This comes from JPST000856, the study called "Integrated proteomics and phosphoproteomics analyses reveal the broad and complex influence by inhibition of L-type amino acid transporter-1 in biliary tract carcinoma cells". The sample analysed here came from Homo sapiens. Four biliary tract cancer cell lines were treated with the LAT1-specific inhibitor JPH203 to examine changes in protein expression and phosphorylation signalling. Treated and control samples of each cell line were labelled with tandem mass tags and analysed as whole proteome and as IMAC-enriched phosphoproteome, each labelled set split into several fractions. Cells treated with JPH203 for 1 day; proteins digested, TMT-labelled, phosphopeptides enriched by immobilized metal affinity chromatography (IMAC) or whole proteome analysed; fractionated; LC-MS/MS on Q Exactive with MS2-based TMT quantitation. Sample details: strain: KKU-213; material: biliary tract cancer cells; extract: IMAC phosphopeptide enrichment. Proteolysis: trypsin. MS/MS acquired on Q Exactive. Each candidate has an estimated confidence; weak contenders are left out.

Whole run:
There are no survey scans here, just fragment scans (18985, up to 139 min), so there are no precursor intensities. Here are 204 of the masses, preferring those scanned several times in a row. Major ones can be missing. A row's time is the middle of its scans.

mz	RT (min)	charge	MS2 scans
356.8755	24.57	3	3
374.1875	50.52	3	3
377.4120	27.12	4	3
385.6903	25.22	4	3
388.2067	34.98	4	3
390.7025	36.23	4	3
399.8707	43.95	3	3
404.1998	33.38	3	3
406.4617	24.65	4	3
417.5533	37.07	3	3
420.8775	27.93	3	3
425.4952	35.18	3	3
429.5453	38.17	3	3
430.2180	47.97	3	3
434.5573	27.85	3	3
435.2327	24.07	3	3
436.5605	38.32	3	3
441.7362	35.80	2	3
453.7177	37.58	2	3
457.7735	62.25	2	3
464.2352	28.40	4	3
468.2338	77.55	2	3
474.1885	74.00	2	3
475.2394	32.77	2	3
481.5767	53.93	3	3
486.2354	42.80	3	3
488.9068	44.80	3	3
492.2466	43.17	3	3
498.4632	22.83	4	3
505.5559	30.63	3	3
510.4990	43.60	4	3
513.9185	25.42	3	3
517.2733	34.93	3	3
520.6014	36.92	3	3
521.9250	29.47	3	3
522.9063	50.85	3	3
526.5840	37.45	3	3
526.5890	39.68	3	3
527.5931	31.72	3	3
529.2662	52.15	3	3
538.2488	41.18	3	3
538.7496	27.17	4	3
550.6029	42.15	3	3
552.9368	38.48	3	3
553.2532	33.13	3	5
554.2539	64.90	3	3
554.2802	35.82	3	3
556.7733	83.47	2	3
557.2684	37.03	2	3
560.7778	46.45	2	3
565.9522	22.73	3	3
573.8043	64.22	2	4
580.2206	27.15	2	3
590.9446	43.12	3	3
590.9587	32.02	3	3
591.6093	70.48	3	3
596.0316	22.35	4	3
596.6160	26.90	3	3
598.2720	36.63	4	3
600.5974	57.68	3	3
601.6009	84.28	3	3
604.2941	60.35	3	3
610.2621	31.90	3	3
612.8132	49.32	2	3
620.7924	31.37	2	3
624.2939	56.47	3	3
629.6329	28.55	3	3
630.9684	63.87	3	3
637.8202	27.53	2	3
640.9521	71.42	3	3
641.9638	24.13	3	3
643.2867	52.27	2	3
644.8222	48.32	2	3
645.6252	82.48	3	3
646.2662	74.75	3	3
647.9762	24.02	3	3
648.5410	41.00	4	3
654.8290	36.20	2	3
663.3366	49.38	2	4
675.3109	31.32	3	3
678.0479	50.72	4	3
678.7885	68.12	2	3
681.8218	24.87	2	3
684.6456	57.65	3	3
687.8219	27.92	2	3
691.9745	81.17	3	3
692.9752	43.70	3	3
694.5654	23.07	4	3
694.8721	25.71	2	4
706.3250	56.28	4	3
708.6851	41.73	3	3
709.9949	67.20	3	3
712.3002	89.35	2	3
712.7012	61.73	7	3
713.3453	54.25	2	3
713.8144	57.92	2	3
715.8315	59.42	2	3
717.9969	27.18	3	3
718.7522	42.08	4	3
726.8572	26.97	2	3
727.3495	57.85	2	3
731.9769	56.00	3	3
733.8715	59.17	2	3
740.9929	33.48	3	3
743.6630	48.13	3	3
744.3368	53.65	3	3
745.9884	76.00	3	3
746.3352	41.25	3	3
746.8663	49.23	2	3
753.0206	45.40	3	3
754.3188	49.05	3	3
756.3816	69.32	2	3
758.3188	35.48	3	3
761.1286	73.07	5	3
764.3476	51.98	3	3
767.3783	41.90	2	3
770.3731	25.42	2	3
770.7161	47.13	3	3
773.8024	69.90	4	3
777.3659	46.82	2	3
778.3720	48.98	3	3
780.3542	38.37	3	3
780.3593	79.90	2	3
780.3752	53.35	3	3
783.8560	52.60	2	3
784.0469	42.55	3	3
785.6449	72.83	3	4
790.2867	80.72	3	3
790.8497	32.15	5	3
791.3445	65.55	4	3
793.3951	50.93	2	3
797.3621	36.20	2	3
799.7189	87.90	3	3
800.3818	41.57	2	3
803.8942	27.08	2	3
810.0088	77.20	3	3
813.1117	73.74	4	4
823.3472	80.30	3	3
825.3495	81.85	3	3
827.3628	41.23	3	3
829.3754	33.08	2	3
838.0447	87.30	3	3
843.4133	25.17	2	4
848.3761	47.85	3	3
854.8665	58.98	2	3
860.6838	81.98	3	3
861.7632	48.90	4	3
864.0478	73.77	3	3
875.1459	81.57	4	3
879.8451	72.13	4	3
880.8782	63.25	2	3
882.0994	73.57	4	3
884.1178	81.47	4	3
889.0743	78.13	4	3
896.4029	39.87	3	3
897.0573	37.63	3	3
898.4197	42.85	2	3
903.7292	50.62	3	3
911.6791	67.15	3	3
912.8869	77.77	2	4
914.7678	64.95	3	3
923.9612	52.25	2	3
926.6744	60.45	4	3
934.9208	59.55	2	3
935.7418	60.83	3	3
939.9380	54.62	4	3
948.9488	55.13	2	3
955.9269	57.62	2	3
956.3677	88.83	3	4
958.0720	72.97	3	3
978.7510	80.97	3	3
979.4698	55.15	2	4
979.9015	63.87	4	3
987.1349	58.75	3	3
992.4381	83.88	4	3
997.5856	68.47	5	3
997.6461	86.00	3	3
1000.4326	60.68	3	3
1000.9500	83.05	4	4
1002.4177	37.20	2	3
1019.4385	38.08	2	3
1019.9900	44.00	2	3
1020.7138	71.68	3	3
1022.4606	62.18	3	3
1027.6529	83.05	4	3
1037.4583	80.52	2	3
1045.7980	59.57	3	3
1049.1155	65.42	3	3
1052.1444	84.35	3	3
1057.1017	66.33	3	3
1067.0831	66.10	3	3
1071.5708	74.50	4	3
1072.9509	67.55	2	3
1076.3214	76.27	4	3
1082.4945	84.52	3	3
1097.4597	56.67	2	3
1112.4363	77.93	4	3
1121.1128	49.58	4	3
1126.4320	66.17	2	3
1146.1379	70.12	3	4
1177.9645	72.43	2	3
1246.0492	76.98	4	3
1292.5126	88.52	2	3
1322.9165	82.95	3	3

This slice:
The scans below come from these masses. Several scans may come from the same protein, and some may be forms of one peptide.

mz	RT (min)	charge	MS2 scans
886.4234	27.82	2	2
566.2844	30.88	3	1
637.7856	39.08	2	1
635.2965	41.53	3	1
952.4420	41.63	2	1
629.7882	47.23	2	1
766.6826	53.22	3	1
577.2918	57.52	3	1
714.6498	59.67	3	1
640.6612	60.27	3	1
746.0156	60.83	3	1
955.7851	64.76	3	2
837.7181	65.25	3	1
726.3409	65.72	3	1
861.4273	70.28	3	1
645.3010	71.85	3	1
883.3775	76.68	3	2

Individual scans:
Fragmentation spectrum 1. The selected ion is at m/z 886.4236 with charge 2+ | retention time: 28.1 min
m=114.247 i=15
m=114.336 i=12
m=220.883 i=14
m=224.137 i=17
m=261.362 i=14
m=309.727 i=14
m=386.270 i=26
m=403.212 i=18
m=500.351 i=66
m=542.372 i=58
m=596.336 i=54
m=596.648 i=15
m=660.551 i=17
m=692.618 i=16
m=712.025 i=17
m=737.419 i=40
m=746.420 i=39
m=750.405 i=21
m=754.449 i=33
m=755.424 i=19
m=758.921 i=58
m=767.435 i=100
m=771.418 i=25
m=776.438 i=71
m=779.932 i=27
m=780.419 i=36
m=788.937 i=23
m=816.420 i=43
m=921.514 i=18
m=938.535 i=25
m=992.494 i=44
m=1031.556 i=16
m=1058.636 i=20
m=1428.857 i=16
Peak assignments: no assignments
Peptide: unidentified

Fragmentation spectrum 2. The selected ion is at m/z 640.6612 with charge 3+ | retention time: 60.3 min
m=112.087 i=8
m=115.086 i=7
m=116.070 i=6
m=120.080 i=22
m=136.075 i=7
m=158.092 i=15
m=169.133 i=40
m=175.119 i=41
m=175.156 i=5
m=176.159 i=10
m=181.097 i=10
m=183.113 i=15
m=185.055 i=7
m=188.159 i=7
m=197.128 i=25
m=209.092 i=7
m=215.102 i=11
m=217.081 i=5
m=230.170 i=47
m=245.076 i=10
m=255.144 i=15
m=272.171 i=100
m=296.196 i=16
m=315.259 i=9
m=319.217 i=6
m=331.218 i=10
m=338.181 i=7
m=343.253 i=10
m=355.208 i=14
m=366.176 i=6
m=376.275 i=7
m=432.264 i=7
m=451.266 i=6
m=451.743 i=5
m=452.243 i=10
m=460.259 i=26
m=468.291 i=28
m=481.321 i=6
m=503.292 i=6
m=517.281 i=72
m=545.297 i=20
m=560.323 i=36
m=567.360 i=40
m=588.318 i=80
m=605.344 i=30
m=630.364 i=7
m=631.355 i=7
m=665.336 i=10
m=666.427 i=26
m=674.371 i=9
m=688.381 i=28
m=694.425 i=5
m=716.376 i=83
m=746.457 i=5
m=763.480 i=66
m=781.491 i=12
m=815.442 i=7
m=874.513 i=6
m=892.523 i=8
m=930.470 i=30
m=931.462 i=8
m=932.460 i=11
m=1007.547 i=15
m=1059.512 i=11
Peak assignments:
112.087: immonium R-17
158.092: y_1-17
169.133: int PV-28
175.119: y_1
197.128: int PV
215.102: int VD
217.081: int DE-28
230.170: tag ion
245.076: int DE
255.144: y_2-17
272.171: y_2
296.196: int PVV
331.218: b_1
355.208: y_3-98
432.264: a_2
460.259: b_2
468.291: y_4-98
517.281: b_3
560.323: a_4
567.360: y_5-98
588.318: b_4
665.336: y_5
666.427: y_6-98
688.381: a_5
716.376: b_5
763.480: y_7-98
815.442: b_6
892.523: y_8-98
930.470: b_7
1007.547: y_9-98
1059.512: b_8
Peptide: (tmt)-TEGAQVDEPVVIT(ph)PR
P(correct): 0.99
Source protein: Beta/gamma crystallin domain-containing protein 1 (CRYBG1, Q9Y4K1)

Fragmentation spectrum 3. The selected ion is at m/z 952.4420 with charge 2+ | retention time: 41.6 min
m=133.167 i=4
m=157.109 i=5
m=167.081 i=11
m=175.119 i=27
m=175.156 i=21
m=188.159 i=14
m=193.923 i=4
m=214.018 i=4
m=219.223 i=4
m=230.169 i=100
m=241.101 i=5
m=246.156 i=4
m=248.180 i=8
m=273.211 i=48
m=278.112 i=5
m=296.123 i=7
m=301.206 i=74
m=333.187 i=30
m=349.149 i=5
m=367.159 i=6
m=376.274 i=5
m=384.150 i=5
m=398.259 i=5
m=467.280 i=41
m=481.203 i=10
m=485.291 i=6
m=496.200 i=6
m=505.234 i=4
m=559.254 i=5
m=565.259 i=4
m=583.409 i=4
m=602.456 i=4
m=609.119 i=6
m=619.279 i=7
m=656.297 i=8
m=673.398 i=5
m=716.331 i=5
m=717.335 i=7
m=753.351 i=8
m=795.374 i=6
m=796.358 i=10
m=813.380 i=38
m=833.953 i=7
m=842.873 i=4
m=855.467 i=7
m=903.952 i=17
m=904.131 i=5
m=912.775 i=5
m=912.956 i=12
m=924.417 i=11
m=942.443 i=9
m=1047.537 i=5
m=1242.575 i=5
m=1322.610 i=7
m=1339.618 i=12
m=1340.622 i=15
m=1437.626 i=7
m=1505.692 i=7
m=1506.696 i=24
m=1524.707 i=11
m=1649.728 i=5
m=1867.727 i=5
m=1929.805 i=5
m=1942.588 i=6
Peak assignments:
157.109: y_1-18
175.119: y_1
230.169: tag ion
246.156: y_2
273.211: a_1
301.206: b_1
333.187: y_3
384.150: int PGGGD
398.259: b_2
467.280: b_3-98
481.203: int PPGGGD
505.234: y_5
565.259: b_3
619.279: y_7
716.331: y_8
753.351: y_16-98^2+
795.374: y_9-18
796.358: y_9-17
813.380: y_9
924.417: y_10-17
1242.575: y_13
1339.618: y_14
1340.622: y_14 M+1
1505.692: y_16-98
Peptide: (tmt)-APS(ph)PTAEQPPGGGDSAR
P(correct): 0.99
Source protein: NGFI-A-binding protein 2 (NAB2, Q15742)

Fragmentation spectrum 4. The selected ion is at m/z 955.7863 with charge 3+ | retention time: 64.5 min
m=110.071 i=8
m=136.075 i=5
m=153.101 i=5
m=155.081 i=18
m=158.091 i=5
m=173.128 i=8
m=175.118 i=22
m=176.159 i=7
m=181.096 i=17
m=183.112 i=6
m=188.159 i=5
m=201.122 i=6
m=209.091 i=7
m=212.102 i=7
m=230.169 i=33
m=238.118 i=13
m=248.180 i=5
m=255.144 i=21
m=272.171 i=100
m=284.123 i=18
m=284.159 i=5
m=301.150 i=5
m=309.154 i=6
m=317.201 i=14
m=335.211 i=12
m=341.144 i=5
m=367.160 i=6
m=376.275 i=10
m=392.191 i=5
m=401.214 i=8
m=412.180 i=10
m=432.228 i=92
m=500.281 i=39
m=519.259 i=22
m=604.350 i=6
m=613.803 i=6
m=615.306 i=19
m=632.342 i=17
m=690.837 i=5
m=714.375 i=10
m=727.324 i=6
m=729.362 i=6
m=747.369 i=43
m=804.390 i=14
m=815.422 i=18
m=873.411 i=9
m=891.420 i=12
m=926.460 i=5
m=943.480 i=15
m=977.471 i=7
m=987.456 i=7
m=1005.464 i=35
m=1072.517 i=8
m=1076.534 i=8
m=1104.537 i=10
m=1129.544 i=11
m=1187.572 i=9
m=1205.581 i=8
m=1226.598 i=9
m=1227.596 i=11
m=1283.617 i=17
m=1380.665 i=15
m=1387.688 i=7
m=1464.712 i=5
Peak assignments:
155.081: int PG
158.091: y_1-17
173.128: int SI-28
175.118: y_1
183.112: int SI-18
201.122: int SI
212.102: int GPG
230.169: tag ion
255.144: y_2-17
272.171: y_2
284.123: int PGE
301.150: int SNV
309.154: int PGPG
317.201: b_1
341.144: int GPGE
401.214: y_3
412.180: int PGEQ
432.228: b_2
500.281: y_4
519.259: b_3
604.350: a_4
613.803: y_11^2+
615.306: y_5
632.342: b_4
690.837: y_13^2+
714.375: y_6
729.362: b_5-18
747.369: b_5
804.390: b_6
815.422: y_7
873.411: b_7-18
891.420: b_7
926.460: y_8-17
943.480: y_8
977.471: a_8
987.456: b_8-18
1005.464: b_8
1072.517: y_9
1076.534: a_9
1104.537: b_9
1129.544: y_10
1187.572: b_10-98
1226.598: y_11
1227.596: y_11 M+1
1283.617: y_12
1380.665: y_13
1387.688: b_12-98
Peptide: (tmt)-SN(deam)SIDGSNVT(ph)VTPGPGEQTVDVEPR
P(correct): 0.90
Source protein: Transcriptional-regulating factor 1 (TRERF1, Q96PN7)

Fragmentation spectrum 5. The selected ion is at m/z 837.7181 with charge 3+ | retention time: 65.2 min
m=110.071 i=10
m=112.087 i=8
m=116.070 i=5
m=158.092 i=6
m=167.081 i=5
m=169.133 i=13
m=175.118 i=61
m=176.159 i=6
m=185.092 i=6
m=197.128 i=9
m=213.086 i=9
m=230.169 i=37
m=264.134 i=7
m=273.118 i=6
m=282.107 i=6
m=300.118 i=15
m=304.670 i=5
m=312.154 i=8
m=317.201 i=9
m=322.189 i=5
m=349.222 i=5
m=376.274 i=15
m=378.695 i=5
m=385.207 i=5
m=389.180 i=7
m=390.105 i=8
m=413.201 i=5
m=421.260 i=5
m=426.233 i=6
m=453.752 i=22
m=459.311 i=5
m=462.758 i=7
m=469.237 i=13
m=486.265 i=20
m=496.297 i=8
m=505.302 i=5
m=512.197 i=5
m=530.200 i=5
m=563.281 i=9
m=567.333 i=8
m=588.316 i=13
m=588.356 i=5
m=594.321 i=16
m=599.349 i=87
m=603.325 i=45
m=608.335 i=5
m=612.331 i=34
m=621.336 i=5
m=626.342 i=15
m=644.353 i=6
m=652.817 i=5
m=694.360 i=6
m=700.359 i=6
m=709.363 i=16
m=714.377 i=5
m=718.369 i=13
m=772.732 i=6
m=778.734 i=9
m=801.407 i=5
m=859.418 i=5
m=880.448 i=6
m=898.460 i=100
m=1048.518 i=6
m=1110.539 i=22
Peak assignments:
112.087: immonium R-17
158.092: y_1-17
167.081: int PS-18
169.133: int PV-28
175.118: y_1
185.092: int PS
197.128: int PV
213.086: int DP
230.169: tag ion
273.118: y_2-17
282.107: int DPS-18
300.118: int DPS
312.154: int PVD
317.201: b_1
322.189: b_4-98^2+
413.201: int PSDL
469.237: y_4-17
486.265: y_4
512.197: int PDPSD
599.349: y_5
714.377: y_6
801.407: y_7
880.448: y_8-18
898.460: y_8
1110.539: y_10
Peptide: (tmt)-SS(ph)TRPPS(ph)IADPDPSDLPVDR
P(correct): 0.40
Runners-up: (tmt)-SST(ph)RPPS(ph)IADPDPSDLPVDR (0.35); (tmt)-SS(ph)T(ph)RPPSIADPDPSDLPVDR (0.05)
Source protein: WW domain binding protein 1-like (WBP1L, Q9NX94)

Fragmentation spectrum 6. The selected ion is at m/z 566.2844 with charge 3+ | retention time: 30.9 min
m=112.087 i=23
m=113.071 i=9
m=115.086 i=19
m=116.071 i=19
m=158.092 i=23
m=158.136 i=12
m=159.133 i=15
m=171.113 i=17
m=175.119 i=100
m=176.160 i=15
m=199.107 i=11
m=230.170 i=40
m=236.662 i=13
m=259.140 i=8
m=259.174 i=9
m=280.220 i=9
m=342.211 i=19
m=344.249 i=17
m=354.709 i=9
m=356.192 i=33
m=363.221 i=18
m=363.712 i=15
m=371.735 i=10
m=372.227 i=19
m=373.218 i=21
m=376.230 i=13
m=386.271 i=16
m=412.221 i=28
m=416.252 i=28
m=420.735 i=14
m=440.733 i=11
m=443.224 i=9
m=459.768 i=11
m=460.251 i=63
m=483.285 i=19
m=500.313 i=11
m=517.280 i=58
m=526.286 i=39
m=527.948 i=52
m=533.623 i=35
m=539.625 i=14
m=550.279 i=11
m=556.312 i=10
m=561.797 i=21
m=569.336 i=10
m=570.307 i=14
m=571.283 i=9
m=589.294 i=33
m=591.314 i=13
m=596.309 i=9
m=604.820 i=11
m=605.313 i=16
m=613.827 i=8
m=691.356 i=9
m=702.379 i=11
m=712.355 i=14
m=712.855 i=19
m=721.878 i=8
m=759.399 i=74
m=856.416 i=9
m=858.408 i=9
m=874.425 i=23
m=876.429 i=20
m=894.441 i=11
Peak assignments:
112.087: immonium R-17
158.092: y_1-17
171.113: int GL
175.119: y_1
199.107: int PT
230.170: tag ion
259.140: y_2-17
356.192: y_3-17
363.221: b_4-98^2+
373.218: y_3
386.271: b_1
420.735: b_5-98^2+
443.224: y_4-17
460.251: y_4
483.285: b_2-17
500.313: b_2
533.623: p-98^3+
550.279: y_10-98^2+
569.336: b_3-98
570.307: b_8-98^2+
571.283: y_5-18
589.294: y_5
613.827: b_9-98^2+
702.379: y_6
759.399: y_7
856.416: y_8-18
874.425: y_8
Peptide: (tmt)-RNS(ph)RN(deam)GLESPTR
P(correct): 0.90
Source protein: Beta/gamma crystallin domain-containing protein 1 (CRYBG1, Q9Y4K1)

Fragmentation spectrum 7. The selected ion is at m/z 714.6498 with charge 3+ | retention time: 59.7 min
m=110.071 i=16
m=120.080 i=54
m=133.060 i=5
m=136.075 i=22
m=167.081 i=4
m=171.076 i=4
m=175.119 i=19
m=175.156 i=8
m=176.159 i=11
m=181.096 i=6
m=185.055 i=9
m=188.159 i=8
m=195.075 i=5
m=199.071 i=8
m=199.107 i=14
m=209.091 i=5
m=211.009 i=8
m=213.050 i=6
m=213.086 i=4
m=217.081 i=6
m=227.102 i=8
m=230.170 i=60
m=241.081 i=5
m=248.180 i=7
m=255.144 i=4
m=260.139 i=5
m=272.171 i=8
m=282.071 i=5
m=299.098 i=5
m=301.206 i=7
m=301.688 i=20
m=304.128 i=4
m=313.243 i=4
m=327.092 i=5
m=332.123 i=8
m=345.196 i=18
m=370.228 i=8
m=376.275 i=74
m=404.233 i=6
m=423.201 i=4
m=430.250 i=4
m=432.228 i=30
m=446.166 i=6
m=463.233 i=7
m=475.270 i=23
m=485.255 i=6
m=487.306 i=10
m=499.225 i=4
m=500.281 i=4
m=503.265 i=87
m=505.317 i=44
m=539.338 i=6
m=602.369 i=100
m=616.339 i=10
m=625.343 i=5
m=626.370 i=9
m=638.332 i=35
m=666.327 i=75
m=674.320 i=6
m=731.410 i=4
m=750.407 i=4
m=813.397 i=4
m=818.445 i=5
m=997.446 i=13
Peak assignments:
120.080: immonium F
136.075: immonium Y
199.071: int SE-18
199.107: int EP-28
209.091: int EP-18
217.081: int SE
227.102: int EP
230.170: tag ion
301.688: y_3^2+
345.196: b_1
376.275: y_1
404.233: a_2
432.228: b_2
475.270: a_3
485.255: b_3-18
487.306: y_2-18
503.265: b_3
505.317: y_2
602.369: y_3
638.332: a_4
666.327: b_4
731.410: y_4
813.397: b_5
818.445: y_5
997.446: b_7-98
Peptide: (tmt)-DSAYFS(ph)DNDSEPEK(tmt)
P(correct): 0.99
Source protein: Serine/threonine-protein kinase LMTK2 (LMTK2, Q8IWU2)

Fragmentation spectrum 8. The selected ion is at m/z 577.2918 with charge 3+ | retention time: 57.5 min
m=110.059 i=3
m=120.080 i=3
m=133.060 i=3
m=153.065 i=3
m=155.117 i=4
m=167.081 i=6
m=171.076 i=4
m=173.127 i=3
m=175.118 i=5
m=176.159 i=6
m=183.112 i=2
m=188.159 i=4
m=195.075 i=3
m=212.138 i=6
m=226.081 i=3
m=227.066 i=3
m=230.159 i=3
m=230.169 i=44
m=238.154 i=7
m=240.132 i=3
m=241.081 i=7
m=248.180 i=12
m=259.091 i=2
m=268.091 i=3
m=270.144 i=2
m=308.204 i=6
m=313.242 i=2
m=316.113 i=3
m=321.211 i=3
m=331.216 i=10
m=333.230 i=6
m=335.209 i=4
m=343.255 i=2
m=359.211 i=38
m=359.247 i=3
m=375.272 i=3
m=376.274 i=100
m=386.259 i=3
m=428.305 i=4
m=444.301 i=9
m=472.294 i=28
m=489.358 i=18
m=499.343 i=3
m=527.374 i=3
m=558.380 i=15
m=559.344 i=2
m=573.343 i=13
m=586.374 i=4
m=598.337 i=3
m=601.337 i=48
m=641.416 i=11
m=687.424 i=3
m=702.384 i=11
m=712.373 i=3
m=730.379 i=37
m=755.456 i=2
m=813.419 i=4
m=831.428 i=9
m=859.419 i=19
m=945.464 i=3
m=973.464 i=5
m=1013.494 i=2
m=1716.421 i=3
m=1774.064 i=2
Peak assignments:
230.169: tag ion
241.081: int EE-18
259.091: int EE
331.216: a_1
359.211: b_1
359.247: y_1-17
376.274: y_1
444.301: a_2
472.294: b_2
489.358: y_2
558.380: y_3-98
573.343: a_3
601.337: b_3
702.384: a_4
712.373: b_4-18
730.379: b_4
831.428: a_5
859.419: b_5
945.464: a_6
973.464: b_6
Peptide: (tmt)-ELEEENTS(ph)LK(tmt)
P(correct): 0.90
Runners-up: (tmt)-ELEEENT(ph)SLK(tmt) (0.05)
Source protein: Pericentrin (PCNT, O95613)

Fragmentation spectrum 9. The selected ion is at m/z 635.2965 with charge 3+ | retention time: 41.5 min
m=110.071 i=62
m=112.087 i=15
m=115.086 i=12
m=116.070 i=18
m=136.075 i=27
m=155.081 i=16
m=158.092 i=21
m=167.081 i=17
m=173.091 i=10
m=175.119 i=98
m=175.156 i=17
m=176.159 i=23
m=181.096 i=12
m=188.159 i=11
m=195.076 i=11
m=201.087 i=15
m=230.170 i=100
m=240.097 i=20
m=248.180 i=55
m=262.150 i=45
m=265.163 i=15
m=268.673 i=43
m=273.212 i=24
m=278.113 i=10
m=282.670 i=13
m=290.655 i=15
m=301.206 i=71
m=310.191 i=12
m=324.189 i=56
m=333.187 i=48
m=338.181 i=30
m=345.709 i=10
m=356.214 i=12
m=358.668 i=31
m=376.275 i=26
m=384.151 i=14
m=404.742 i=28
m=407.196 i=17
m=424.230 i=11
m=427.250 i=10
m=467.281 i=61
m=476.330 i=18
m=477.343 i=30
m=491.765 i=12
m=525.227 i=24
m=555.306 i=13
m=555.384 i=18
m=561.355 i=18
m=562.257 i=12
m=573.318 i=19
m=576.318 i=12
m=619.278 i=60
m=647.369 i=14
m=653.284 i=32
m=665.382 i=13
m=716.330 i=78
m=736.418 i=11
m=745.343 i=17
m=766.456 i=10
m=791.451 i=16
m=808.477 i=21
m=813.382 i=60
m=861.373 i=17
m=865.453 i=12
Same neutral mass as scan 3, at another charge and at about the same time. Shared peaks include scan 3's b_1, y_1, y_3, y_7, y_8 and y_9.
Peak assignments:
112.087: immonium R-17
158.092: y_1-17
175.119: y_1
230.170: tag ion
273.212: a_1
301.206: b_1
333.187: y_3
358.668: y_8^2+
384.151: int PGGGD
407.196: y_9^2+
467.281: b_3-98
562.257: y_6
619.278: y_7
665.382: b_5-98
716.330: y_8
736.418: b_6-98
745.343: b_5-18
813.382: y_9
865.453: b_7-98
Peptide: (tmt)-APS(ph)PTAEQPPGGGDSAR
P(correct): 0.99
Source protein: NGFI-A-binding protein 2 (NAB2, Q15742)

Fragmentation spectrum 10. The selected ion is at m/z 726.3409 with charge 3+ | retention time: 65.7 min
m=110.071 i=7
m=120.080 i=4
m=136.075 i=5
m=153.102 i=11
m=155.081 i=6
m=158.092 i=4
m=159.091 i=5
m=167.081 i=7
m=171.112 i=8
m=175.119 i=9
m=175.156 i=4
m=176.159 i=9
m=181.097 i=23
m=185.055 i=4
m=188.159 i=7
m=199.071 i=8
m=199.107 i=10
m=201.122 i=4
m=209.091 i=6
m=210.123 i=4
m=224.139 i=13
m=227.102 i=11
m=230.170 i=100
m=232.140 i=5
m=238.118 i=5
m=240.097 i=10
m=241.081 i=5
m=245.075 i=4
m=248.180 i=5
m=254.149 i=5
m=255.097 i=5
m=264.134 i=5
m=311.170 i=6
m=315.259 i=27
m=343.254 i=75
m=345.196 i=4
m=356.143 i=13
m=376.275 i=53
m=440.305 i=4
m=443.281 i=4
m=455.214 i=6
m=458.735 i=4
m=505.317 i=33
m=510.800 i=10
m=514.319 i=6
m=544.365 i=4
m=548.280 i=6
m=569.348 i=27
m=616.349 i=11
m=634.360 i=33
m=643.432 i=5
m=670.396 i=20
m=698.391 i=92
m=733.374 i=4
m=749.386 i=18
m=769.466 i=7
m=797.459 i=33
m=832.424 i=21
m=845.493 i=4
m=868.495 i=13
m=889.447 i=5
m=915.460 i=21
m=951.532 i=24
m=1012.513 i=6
Peak assignments:
171.112: int VA
181.097: int PT-18
199.107: int PT
209.091: int PE-18
227.102: int PE
230.170: tag ion
245.075: int DE
315.259: a_1
343.254: b_1
356.143: int PEE
376.275: y_1
440.305: b_2
455.214: int PEEV
505.317: y_2
569.348: b_3
616.349: y_3-18
634.360: y_3
670.396: a_4
698.391: b_4
749.386: y_4
769.466: a_5
797.459: b_5
832.424: y_5-98
868.495: b_6
951.532: b_7-98
Peptide: (tmt)-LPEEVAT(ph)PTT(ph)DEEK(tmt)
P(correct): 0.85
Runners-up: (tmt)-LPEEVAT(ph)PT(ph)TDEEK(tmt) (0.10)
Source protein: DNA-directed RNA polymerase I subunit RPA1 (POLR1A, O95602)

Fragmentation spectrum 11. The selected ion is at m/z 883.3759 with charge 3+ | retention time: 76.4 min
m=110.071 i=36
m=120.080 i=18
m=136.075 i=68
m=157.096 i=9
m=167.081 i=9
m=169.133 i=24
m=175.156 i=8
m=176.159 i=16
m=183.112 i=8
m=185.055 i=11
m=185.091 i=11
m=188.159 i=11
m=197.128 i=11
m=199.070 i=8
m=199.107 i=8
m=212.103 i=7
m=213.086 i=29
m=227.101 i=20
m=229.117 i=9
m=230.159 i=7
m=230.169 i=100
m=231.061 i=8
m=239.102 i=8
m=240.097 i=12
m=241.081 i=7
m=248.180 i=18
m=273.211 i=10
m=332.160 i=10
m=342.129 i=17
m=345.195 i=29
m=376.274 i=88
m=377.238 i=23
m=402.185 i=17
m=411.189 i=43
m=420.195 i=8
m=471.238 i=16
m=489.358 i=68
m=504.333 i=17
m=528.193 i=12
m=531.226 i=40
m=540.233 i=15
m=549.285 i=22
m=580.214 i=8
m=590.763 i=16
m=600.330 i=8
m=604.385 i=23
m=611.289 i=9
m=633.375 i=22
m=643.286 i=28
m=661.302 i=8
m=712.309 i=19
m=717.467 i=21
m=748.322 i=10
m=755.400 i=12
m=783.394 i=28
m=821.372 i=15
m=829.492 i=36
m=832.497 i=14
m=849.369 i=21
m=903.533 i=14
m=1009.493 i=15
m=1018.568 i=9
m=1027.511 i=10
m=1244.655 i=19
Peak assignments:
110.071: immonium H
120.080: immonium F
230.169: tag ion
342.129: int PED
345.195: b_1
376.274: y_1
471.238: b_3-98
489.358: y_2
528.193: int PEDAD
580.214: b_9-98^2+
604.385: y_3
643.286: b_5-98
717.467: y_4
832.497: y_5
903.533: y_6
1018.568: y_7
1244.655: y_9
Peptide: (tmt)-DGS(ph)GDS(ph)HPDFPEDADIDLK(tmt)
P(correct): 0.99
Source protein: Peptidyl-prolyl cis-trans isomerase D (PPID, Q08752)

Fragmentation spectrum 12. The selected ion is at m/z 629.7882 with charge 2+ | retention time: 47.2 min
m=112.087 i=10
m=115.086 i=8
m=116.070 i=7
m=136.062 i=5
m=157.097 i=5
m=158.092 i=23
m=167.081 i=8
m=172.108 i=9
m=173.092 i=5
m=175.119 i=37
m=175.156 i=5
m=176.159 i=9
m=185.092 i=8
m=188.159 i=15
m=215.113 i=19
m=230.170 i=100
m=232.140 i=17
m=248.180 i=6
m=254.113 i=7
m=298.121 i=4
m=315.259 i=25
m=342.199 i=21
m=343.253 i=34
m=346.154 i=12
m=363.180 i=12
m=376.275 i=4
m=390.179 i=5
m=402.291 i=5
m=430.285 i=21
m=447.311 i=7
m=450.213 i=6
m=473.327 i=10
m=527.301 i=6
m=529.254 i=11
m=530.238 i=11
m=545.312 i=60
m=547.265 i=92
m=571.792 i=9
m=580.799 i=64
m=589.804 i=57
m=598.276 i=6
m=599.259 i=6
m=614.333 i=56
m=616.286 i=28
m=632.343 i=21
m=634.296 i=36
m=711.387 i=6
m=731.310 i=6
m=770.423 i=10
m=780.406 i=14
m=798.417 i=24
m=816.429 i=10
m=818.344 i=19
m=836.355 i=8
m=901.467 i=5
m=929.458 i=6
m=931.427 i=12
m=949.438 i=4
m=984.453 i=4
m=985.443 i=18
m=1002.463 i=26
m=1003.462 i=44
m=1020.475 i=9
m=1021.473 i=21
Peak assignments:
112.087: immonium R-17
157.097: int PS-28
158.092: y_1-17
167.081: int PS-18
175.119: y_1
185.092: int PS
215.113: y_2-17
230.170: tag ion
232.140: y_2
315.259: a_1
343.253: b_1
346.154: y_3-17
363.180: y_3
402.291: a_2
430.285: b_2
450.213: y_4
527.301: b_3-18
529.254: y_5-18
530.238: y_5-17
545.312: b_3
547.265: y_5
580.799: p-98^2+
614.333: b_4-98
616.286: y_6-98
711.387: b_5-98
731.310: y_7-98
798.417: b_6-98
818.344: y_8-98
929.458: b_7-98
Peptide: (tmt)-LSDS(ph)PSMGR
P(correct): 0.99
Source protein: Protocadherin-7 (PCDH7, O60245)

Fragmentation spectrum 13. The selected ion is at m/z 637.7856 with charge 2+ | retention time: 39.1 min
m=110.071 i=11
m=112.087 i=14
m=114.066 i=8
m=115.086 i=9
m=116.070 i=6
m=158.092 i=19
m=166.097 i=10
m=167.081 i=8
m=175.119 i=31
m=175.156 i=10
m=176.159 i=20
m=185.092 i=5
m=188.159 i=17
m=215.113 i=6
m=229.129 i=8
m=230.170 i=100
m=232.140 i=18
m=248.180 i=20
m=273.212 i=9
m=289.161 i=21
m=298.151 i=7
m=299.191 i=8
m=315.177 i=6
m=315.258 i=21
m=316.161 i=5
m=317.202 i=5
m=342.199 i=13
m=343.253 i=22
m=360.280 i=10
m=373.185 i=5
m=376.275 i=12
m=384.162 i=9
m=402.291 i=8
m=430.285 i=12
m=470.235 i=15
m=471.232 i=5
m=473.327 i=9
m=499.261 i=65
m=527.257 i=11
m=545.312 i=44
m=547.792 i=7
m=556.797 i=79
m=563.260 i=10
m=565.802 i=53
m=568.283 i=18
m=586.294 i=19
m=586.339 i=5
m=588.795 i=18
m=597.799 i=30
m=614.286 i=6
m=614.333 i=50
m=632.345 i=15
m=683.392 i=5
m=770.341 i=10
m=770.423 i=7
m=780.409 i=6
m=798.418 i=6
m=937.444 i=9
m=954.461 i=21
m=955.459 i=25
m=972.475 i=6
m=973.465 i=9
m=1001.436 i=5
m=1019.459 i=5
Compared with scan 12, this peptide measures about 15.99 Da heavier. Recurring here: that scan's b_1, b_2, b_3, y_1 and y_2. Moved by the same mass: that scan's y_5 to 563.260.
Peak assignments:
112.087: immonium R-17
158.092: y_1-17
175.119: y_1
215.113: y_2-17
230.170: tag ion
232.140: y_2
315.177: y_3-64
315.258: a_1
343.253: b_1
402.291: a_2
430.285: b_2
499.261: y_5-64
545.312: b_3
563.260: y_5
588.795: p-98^2+
614.333: b_4-98
798.418: b_6-98
Peptide: (tmt)-LSDS(ph)PSM(ox)GR
P(correct): 0.75
Runners-up: (tmt)-LSDSPS(ph)M(ox)GR (0.20)
Source protein: Protocadherin-7 (PCDH7, O60245)

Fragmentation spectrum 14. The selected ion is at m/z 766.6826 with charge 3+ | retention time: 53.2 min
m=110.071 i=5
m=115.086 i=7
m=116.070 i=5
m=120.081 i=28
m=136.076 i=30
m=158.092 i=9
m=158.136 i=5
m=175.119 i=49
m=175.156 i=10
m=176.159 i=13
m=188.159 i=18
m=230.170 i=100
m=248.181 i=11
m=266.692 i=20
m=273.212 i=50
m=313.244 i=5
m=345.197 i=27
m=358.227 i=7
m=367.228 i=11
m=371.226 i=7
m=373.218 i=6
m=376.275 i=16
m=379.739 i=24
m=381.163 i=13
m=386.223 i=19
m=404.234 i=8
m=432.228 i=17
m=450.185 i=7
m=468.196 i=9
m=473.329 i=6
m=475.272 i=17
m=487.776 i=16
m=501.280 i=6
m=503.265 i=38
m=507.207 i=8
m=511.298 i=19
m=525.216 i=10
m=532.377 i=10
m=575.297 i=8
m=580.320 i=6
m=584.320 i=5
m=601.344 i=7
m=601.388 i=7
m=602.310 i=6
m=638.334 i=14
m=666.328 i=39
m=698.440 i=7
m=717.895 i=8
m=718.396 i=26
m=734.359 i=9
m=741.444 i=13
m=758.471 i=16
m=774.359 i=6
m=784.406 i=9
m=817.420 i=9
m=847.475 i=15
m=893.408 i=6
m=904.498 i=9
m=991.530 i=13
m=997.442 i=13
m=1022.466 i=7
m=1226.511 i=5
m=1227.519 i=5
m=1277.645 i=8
Compared with scan 7, the neutral mass is about 156.10 Da heavier. The peaks in common include that scan's b_1, b_2, b_3 and b_4. Shifted by that mass, divided by the ion's charge: that scan's y_1 to 532.377 (y_2 here), y_3 to 758.471 (y_4 here), y_3^2+ to 379.739 (y_4^2+ here).
Peak assignments:
120.081: immonium F
136.076: immonium Y
158.092: y_1-17
175.119: y_1
230.170: tag ion
266.692: y_2^2+
345.197: b_1
371.226: y_4-17^2+
379.739: y_4^2+
404.234: a_2
432.228: b_2
475.272: a_3
487.776: y_6^2+
503.265: b_3
532.377: y_2
602.310: y_8^2+
638.334: a_4
666.328: b_4
741.444: y_4-17
758.471: y_4
997.442: b_7-98
1226.511: b_9-98
1227.519: b_9-98 M+1
Peptide: (tmt)-DSAYFS(ph)DNDSEPEK(tmt)R
P(correct): 0.99
Source protein: Serine/threonine-protein kinase LMTK2 (LMTK2, Q8IWU2)

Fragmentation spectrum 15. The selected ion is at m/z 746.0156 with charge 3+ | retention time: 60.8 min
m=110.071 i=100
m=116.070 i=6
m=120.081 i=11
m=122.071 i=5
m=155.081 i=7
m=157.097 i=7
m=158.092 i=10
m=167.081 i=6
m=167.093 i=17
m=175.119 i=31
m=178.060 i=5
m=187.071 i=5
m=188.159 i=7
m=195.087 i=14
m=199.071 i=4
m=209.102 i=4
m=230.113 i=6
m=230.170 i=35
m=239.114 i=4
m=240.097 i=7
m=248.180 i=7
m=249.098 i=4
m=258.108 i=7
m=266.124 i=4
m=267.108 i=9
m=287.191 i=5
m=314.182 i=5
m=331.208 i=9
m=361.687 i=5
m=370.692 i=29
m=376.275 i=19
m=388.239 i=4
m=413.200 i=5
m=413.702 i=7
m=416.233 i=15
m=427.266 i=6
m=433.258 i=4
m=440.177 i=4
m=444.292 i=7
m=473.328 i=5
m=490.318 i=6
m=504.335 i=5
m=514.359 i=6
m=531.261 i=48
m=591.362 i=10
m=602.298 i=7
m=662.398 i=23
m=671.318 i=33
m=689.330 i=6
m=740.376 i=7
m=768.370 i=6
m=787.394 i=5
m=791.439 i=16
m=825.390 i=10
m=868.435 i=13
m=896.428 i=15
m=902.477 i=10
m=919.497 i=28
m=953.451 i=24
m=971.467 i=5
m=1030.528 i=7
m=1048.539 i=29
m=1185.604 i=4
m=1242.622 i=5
Peak assignments:
110.071: immonium H
120.081: immonium F
155.081: int PG
157.097: int GV
158.092: y_1-17
167.093: int GH-28
175.119: y_1
187.071: int DA
195.087: int GH
230.113: int EQ-28
230.170: tag ion
239.114: int HE-28
240.097: int EQ-18
249.098: int HE-18
258.108: int EQ
266.124: int AGH
267.108: int HE
287.191: b_1
314.182: y_3-17
331.208: y_3
388.239: a_2
416.233: b_2
427.266: y_4-17
444.292: y_4
531.261: b_3
591.362: y_5
602.298: b_4
662.398: y_6
671.318: b_5-98
768.370: b_6-98
791.439: y_7
825.390: b_7-98
896.428: b_8-98
902.477: y_8-17
919.497: y_8
953.451: b_9-98
1030.528: y_9-18
1048.539: y_9
1185.604: y_10
1242.622: y_11
Peptide: (tmt)-GEDAS(ph)PGAGHEQEAFLGVR
P(correct): 0.99
Source protein: Beta/gamma crystallin domain-containing protein 1 (CRYBG1, Q9Y4K1)

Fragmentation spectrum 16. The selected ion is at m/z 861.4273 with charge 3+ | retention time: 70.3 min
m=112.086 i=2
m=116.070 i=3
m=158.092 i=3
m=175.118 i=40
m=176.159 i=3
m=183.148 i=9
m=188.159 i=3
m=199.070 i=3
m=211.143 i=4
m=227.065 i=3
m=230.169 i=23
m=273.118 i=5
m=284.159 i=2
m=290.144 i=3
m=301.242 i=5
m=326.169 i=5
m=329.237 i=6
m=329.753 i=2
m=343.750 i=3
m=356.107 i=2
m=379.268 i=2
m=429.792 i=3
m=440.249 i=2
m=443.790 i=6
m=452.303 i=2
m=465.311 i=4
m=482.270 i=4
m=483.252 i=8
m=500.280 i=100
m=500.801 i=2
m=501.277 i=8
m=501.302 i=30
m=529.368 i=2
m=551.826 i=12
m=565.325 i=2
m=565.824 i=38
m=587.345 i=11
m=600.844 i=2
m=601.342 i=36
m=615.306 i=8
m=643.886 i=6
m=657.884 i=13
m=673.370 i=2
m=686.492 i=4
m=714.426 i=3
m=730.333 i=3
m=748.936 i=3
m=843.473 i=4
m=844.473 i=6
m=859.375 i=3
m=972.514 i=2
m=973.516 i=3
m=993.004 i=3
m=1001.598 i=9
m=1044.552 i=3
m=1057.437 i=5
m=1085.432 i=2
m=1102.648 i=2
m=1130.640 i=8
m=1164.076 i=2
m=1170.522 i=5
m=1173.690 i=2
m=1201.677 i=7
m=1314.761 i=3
Peak assignments:
112.086: immonium R-17
158.092: y_1-17
175.118: y_1
183.148: int PI-28
211.143: int PI
230.169: tag ion
273.118: y_2-17
290.144: y_2
301.242: a_1
326.169: int DPI
329.237: b_1
343.750: b_2^2+
379.268: b_3^2+
443.790: b_4^2+
482.270: y_4-18
483.252: y_4-17
500.280: y_4
501.302: b_5^2+
565.824: b_6^2+
601.342: b_7^2+
615.306: y_5
657.884: b_8^2+
673.370: int K(tmt)AED
686.492: b_2
714.426: b_9^2+
730.333: y_6
748.936: b_10-98^2+
859.375: y_7
993.004: b_14-98^2+
1001.598: b_5
1057.437: y_9-98
1102.648: a_6
1130.640: b_6
1170.522: y_10-98
1201.677: b_7
1314.761: b_8
Peptide: (tmt)-VK(tmt)AEDEALLS(ph)EEDDPIDR
P(correct): 0.99
Source protein: Neurogenic locus notch homolog protein 2 (NOTCH2, Q04721)

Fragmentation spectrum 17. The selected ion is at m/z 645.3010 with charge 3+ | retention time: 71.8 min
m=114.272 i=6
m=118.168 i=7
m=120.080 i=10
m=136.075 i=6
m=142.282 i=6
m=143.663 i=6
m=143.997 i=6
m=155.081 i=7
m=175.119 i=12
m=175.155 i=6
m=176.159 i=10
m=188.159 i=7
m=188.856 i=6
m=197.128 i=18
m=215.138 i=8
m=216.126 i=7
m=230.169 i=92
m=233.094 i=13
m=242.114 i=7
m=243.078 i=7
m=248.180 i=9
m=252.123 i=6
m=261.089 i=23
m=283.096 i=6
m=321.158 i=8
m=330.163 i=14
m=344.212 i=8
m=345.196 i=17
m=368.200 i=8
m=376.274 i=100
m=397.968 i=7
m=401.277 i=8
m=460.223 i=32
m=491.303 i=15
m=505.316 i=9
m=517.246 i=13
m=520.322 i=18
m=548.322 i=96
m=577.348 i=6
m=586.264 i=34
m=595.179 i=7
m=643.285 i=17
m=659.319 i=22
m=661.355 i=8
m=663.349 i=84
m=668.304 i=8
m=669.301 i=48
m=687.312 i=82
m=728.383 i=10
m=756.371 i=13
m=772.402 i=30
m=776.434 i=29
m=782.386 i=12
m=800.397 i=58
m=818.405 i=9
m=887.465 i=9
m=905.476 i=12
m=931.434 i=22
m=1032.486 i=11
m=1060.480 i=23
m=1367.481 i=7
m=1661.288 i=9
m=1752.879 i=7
Peak assignments:
197.128: int TL-18
215.138: int TL
230.169: tag ion
233.094: int ME-28
243.078: int ME-18
261.089: int ME
345.196: b_1
376.274: y_1
460.223: b_2
491.303: y_2
517.246: b_3
548.322: y_3
586.264: b_4-98
663.349: y_4
687.312: b_5-98
776.434: y_5
800.397: b_6-98
887.465: y_6-18
905.476: y_6
931.434: b_7-98
1060.480: b_8-98
Peptide: (tmt)-DDGS(ph)TLMEIDGDK(tmt)
P(correct): 0.65
Runners-up: (tmt)-DDGST(ph)LMEIDGDK(tmt) (0.35)
Source protein: Actin-like protein 6A (ACTL6A, O96019)

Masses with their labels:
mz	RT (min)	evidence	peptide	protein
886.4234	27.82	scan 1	not assigned	-
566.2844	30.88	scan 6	(tmt)-RNS(ph)RN(deam)GLESPTR	CRYBG1
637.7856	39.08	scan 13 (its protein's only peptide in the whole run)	(tmt)-LSDS(ph)PSM(ox)GR (site uncertain)	PCDH7 (rests on one peptide)
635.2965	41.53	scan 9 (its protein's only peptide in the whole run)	(tmt)-APS(ph)PTAEQPPGGGDSAR	NAB2 (rests on one peptide)
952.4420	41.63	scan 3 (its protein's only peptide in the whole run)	(tmt)-APS(ph)PTAEQPPGGGDSAR	NAB2 (rests on one peptide)
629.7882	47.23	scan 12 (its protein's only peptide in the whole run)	(tmt)-LSDS(ph)PSMGR	PCDH7 (rests on one peptide)
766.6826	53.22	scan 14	(tmt)-DSAYFS(ph)DNDSEPEK(tmt)R	LMTK2
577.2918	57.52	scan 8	(tmt)-ELEEENTS(ph)LK(tmt) (site uncertain)	PCNT
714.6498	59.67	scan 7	(tmt)-DSAYFS(ph)DNDSEPEK(tmt)	LMTK2
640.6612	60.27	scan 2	(tmt)-TEGAQVDEPVVIT(ph)PR	CRYBG1
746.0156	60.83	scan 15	(tmt)-GEDAS(ph)PGAGHEQEAFLGVR	CRYBG1
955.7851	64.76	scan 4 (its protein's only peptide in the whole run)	(tmt)-SN(deam)SIDGSNVT(ph)VTPGPGEQTVDVEPR	TRERF1 (rests on one peptide)
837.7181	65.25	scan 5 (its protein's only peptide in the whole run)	(tmt)-SS(ph)TRPPS(ph)IADPDPSDLPVDR (site uncertain)	WBP1L (rests on one peptide)
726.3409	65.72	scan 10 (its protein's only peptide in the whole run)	(tmt)-LPEEVAT(ph)PTT(ph)DEEK(tmt) (site uncertain)	POLR1A (rests on one peptide)
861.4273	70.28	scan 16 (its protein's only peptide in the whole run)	(tmt)-VK(tmt)AEDEALLS(ph)EEDDPIDR	NOTCH2 (rests on one peptide)
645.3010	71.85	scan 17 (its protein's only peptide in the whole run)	(tmt)-DDGS(ph)TLMEIDGDK(tmt) (site uncertain)	ACTL6A (rests on one peptide)
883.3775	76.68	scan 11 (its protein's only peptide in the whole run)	(tmt)-DGS(ph)GDS(ph)HPDFPEDADIDLK(tmt)	PPID (rests on one peptide)

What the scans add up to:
- Scans 2, 6 and 15: 3 peptides of Beta/gamma crystallin domain-containing protein 1 (CRYBG1, Q9Y4K1). These scans cover residues 132-143, 276-294 and 385-399 of its 2131 residues.
- Scans 7 and 14: 2 peptides of Serine/threonine-protein kinase LMTK2 (LMTK2, Q8IWU2). These scans cover residues 1102-1116 of its 1503 residues.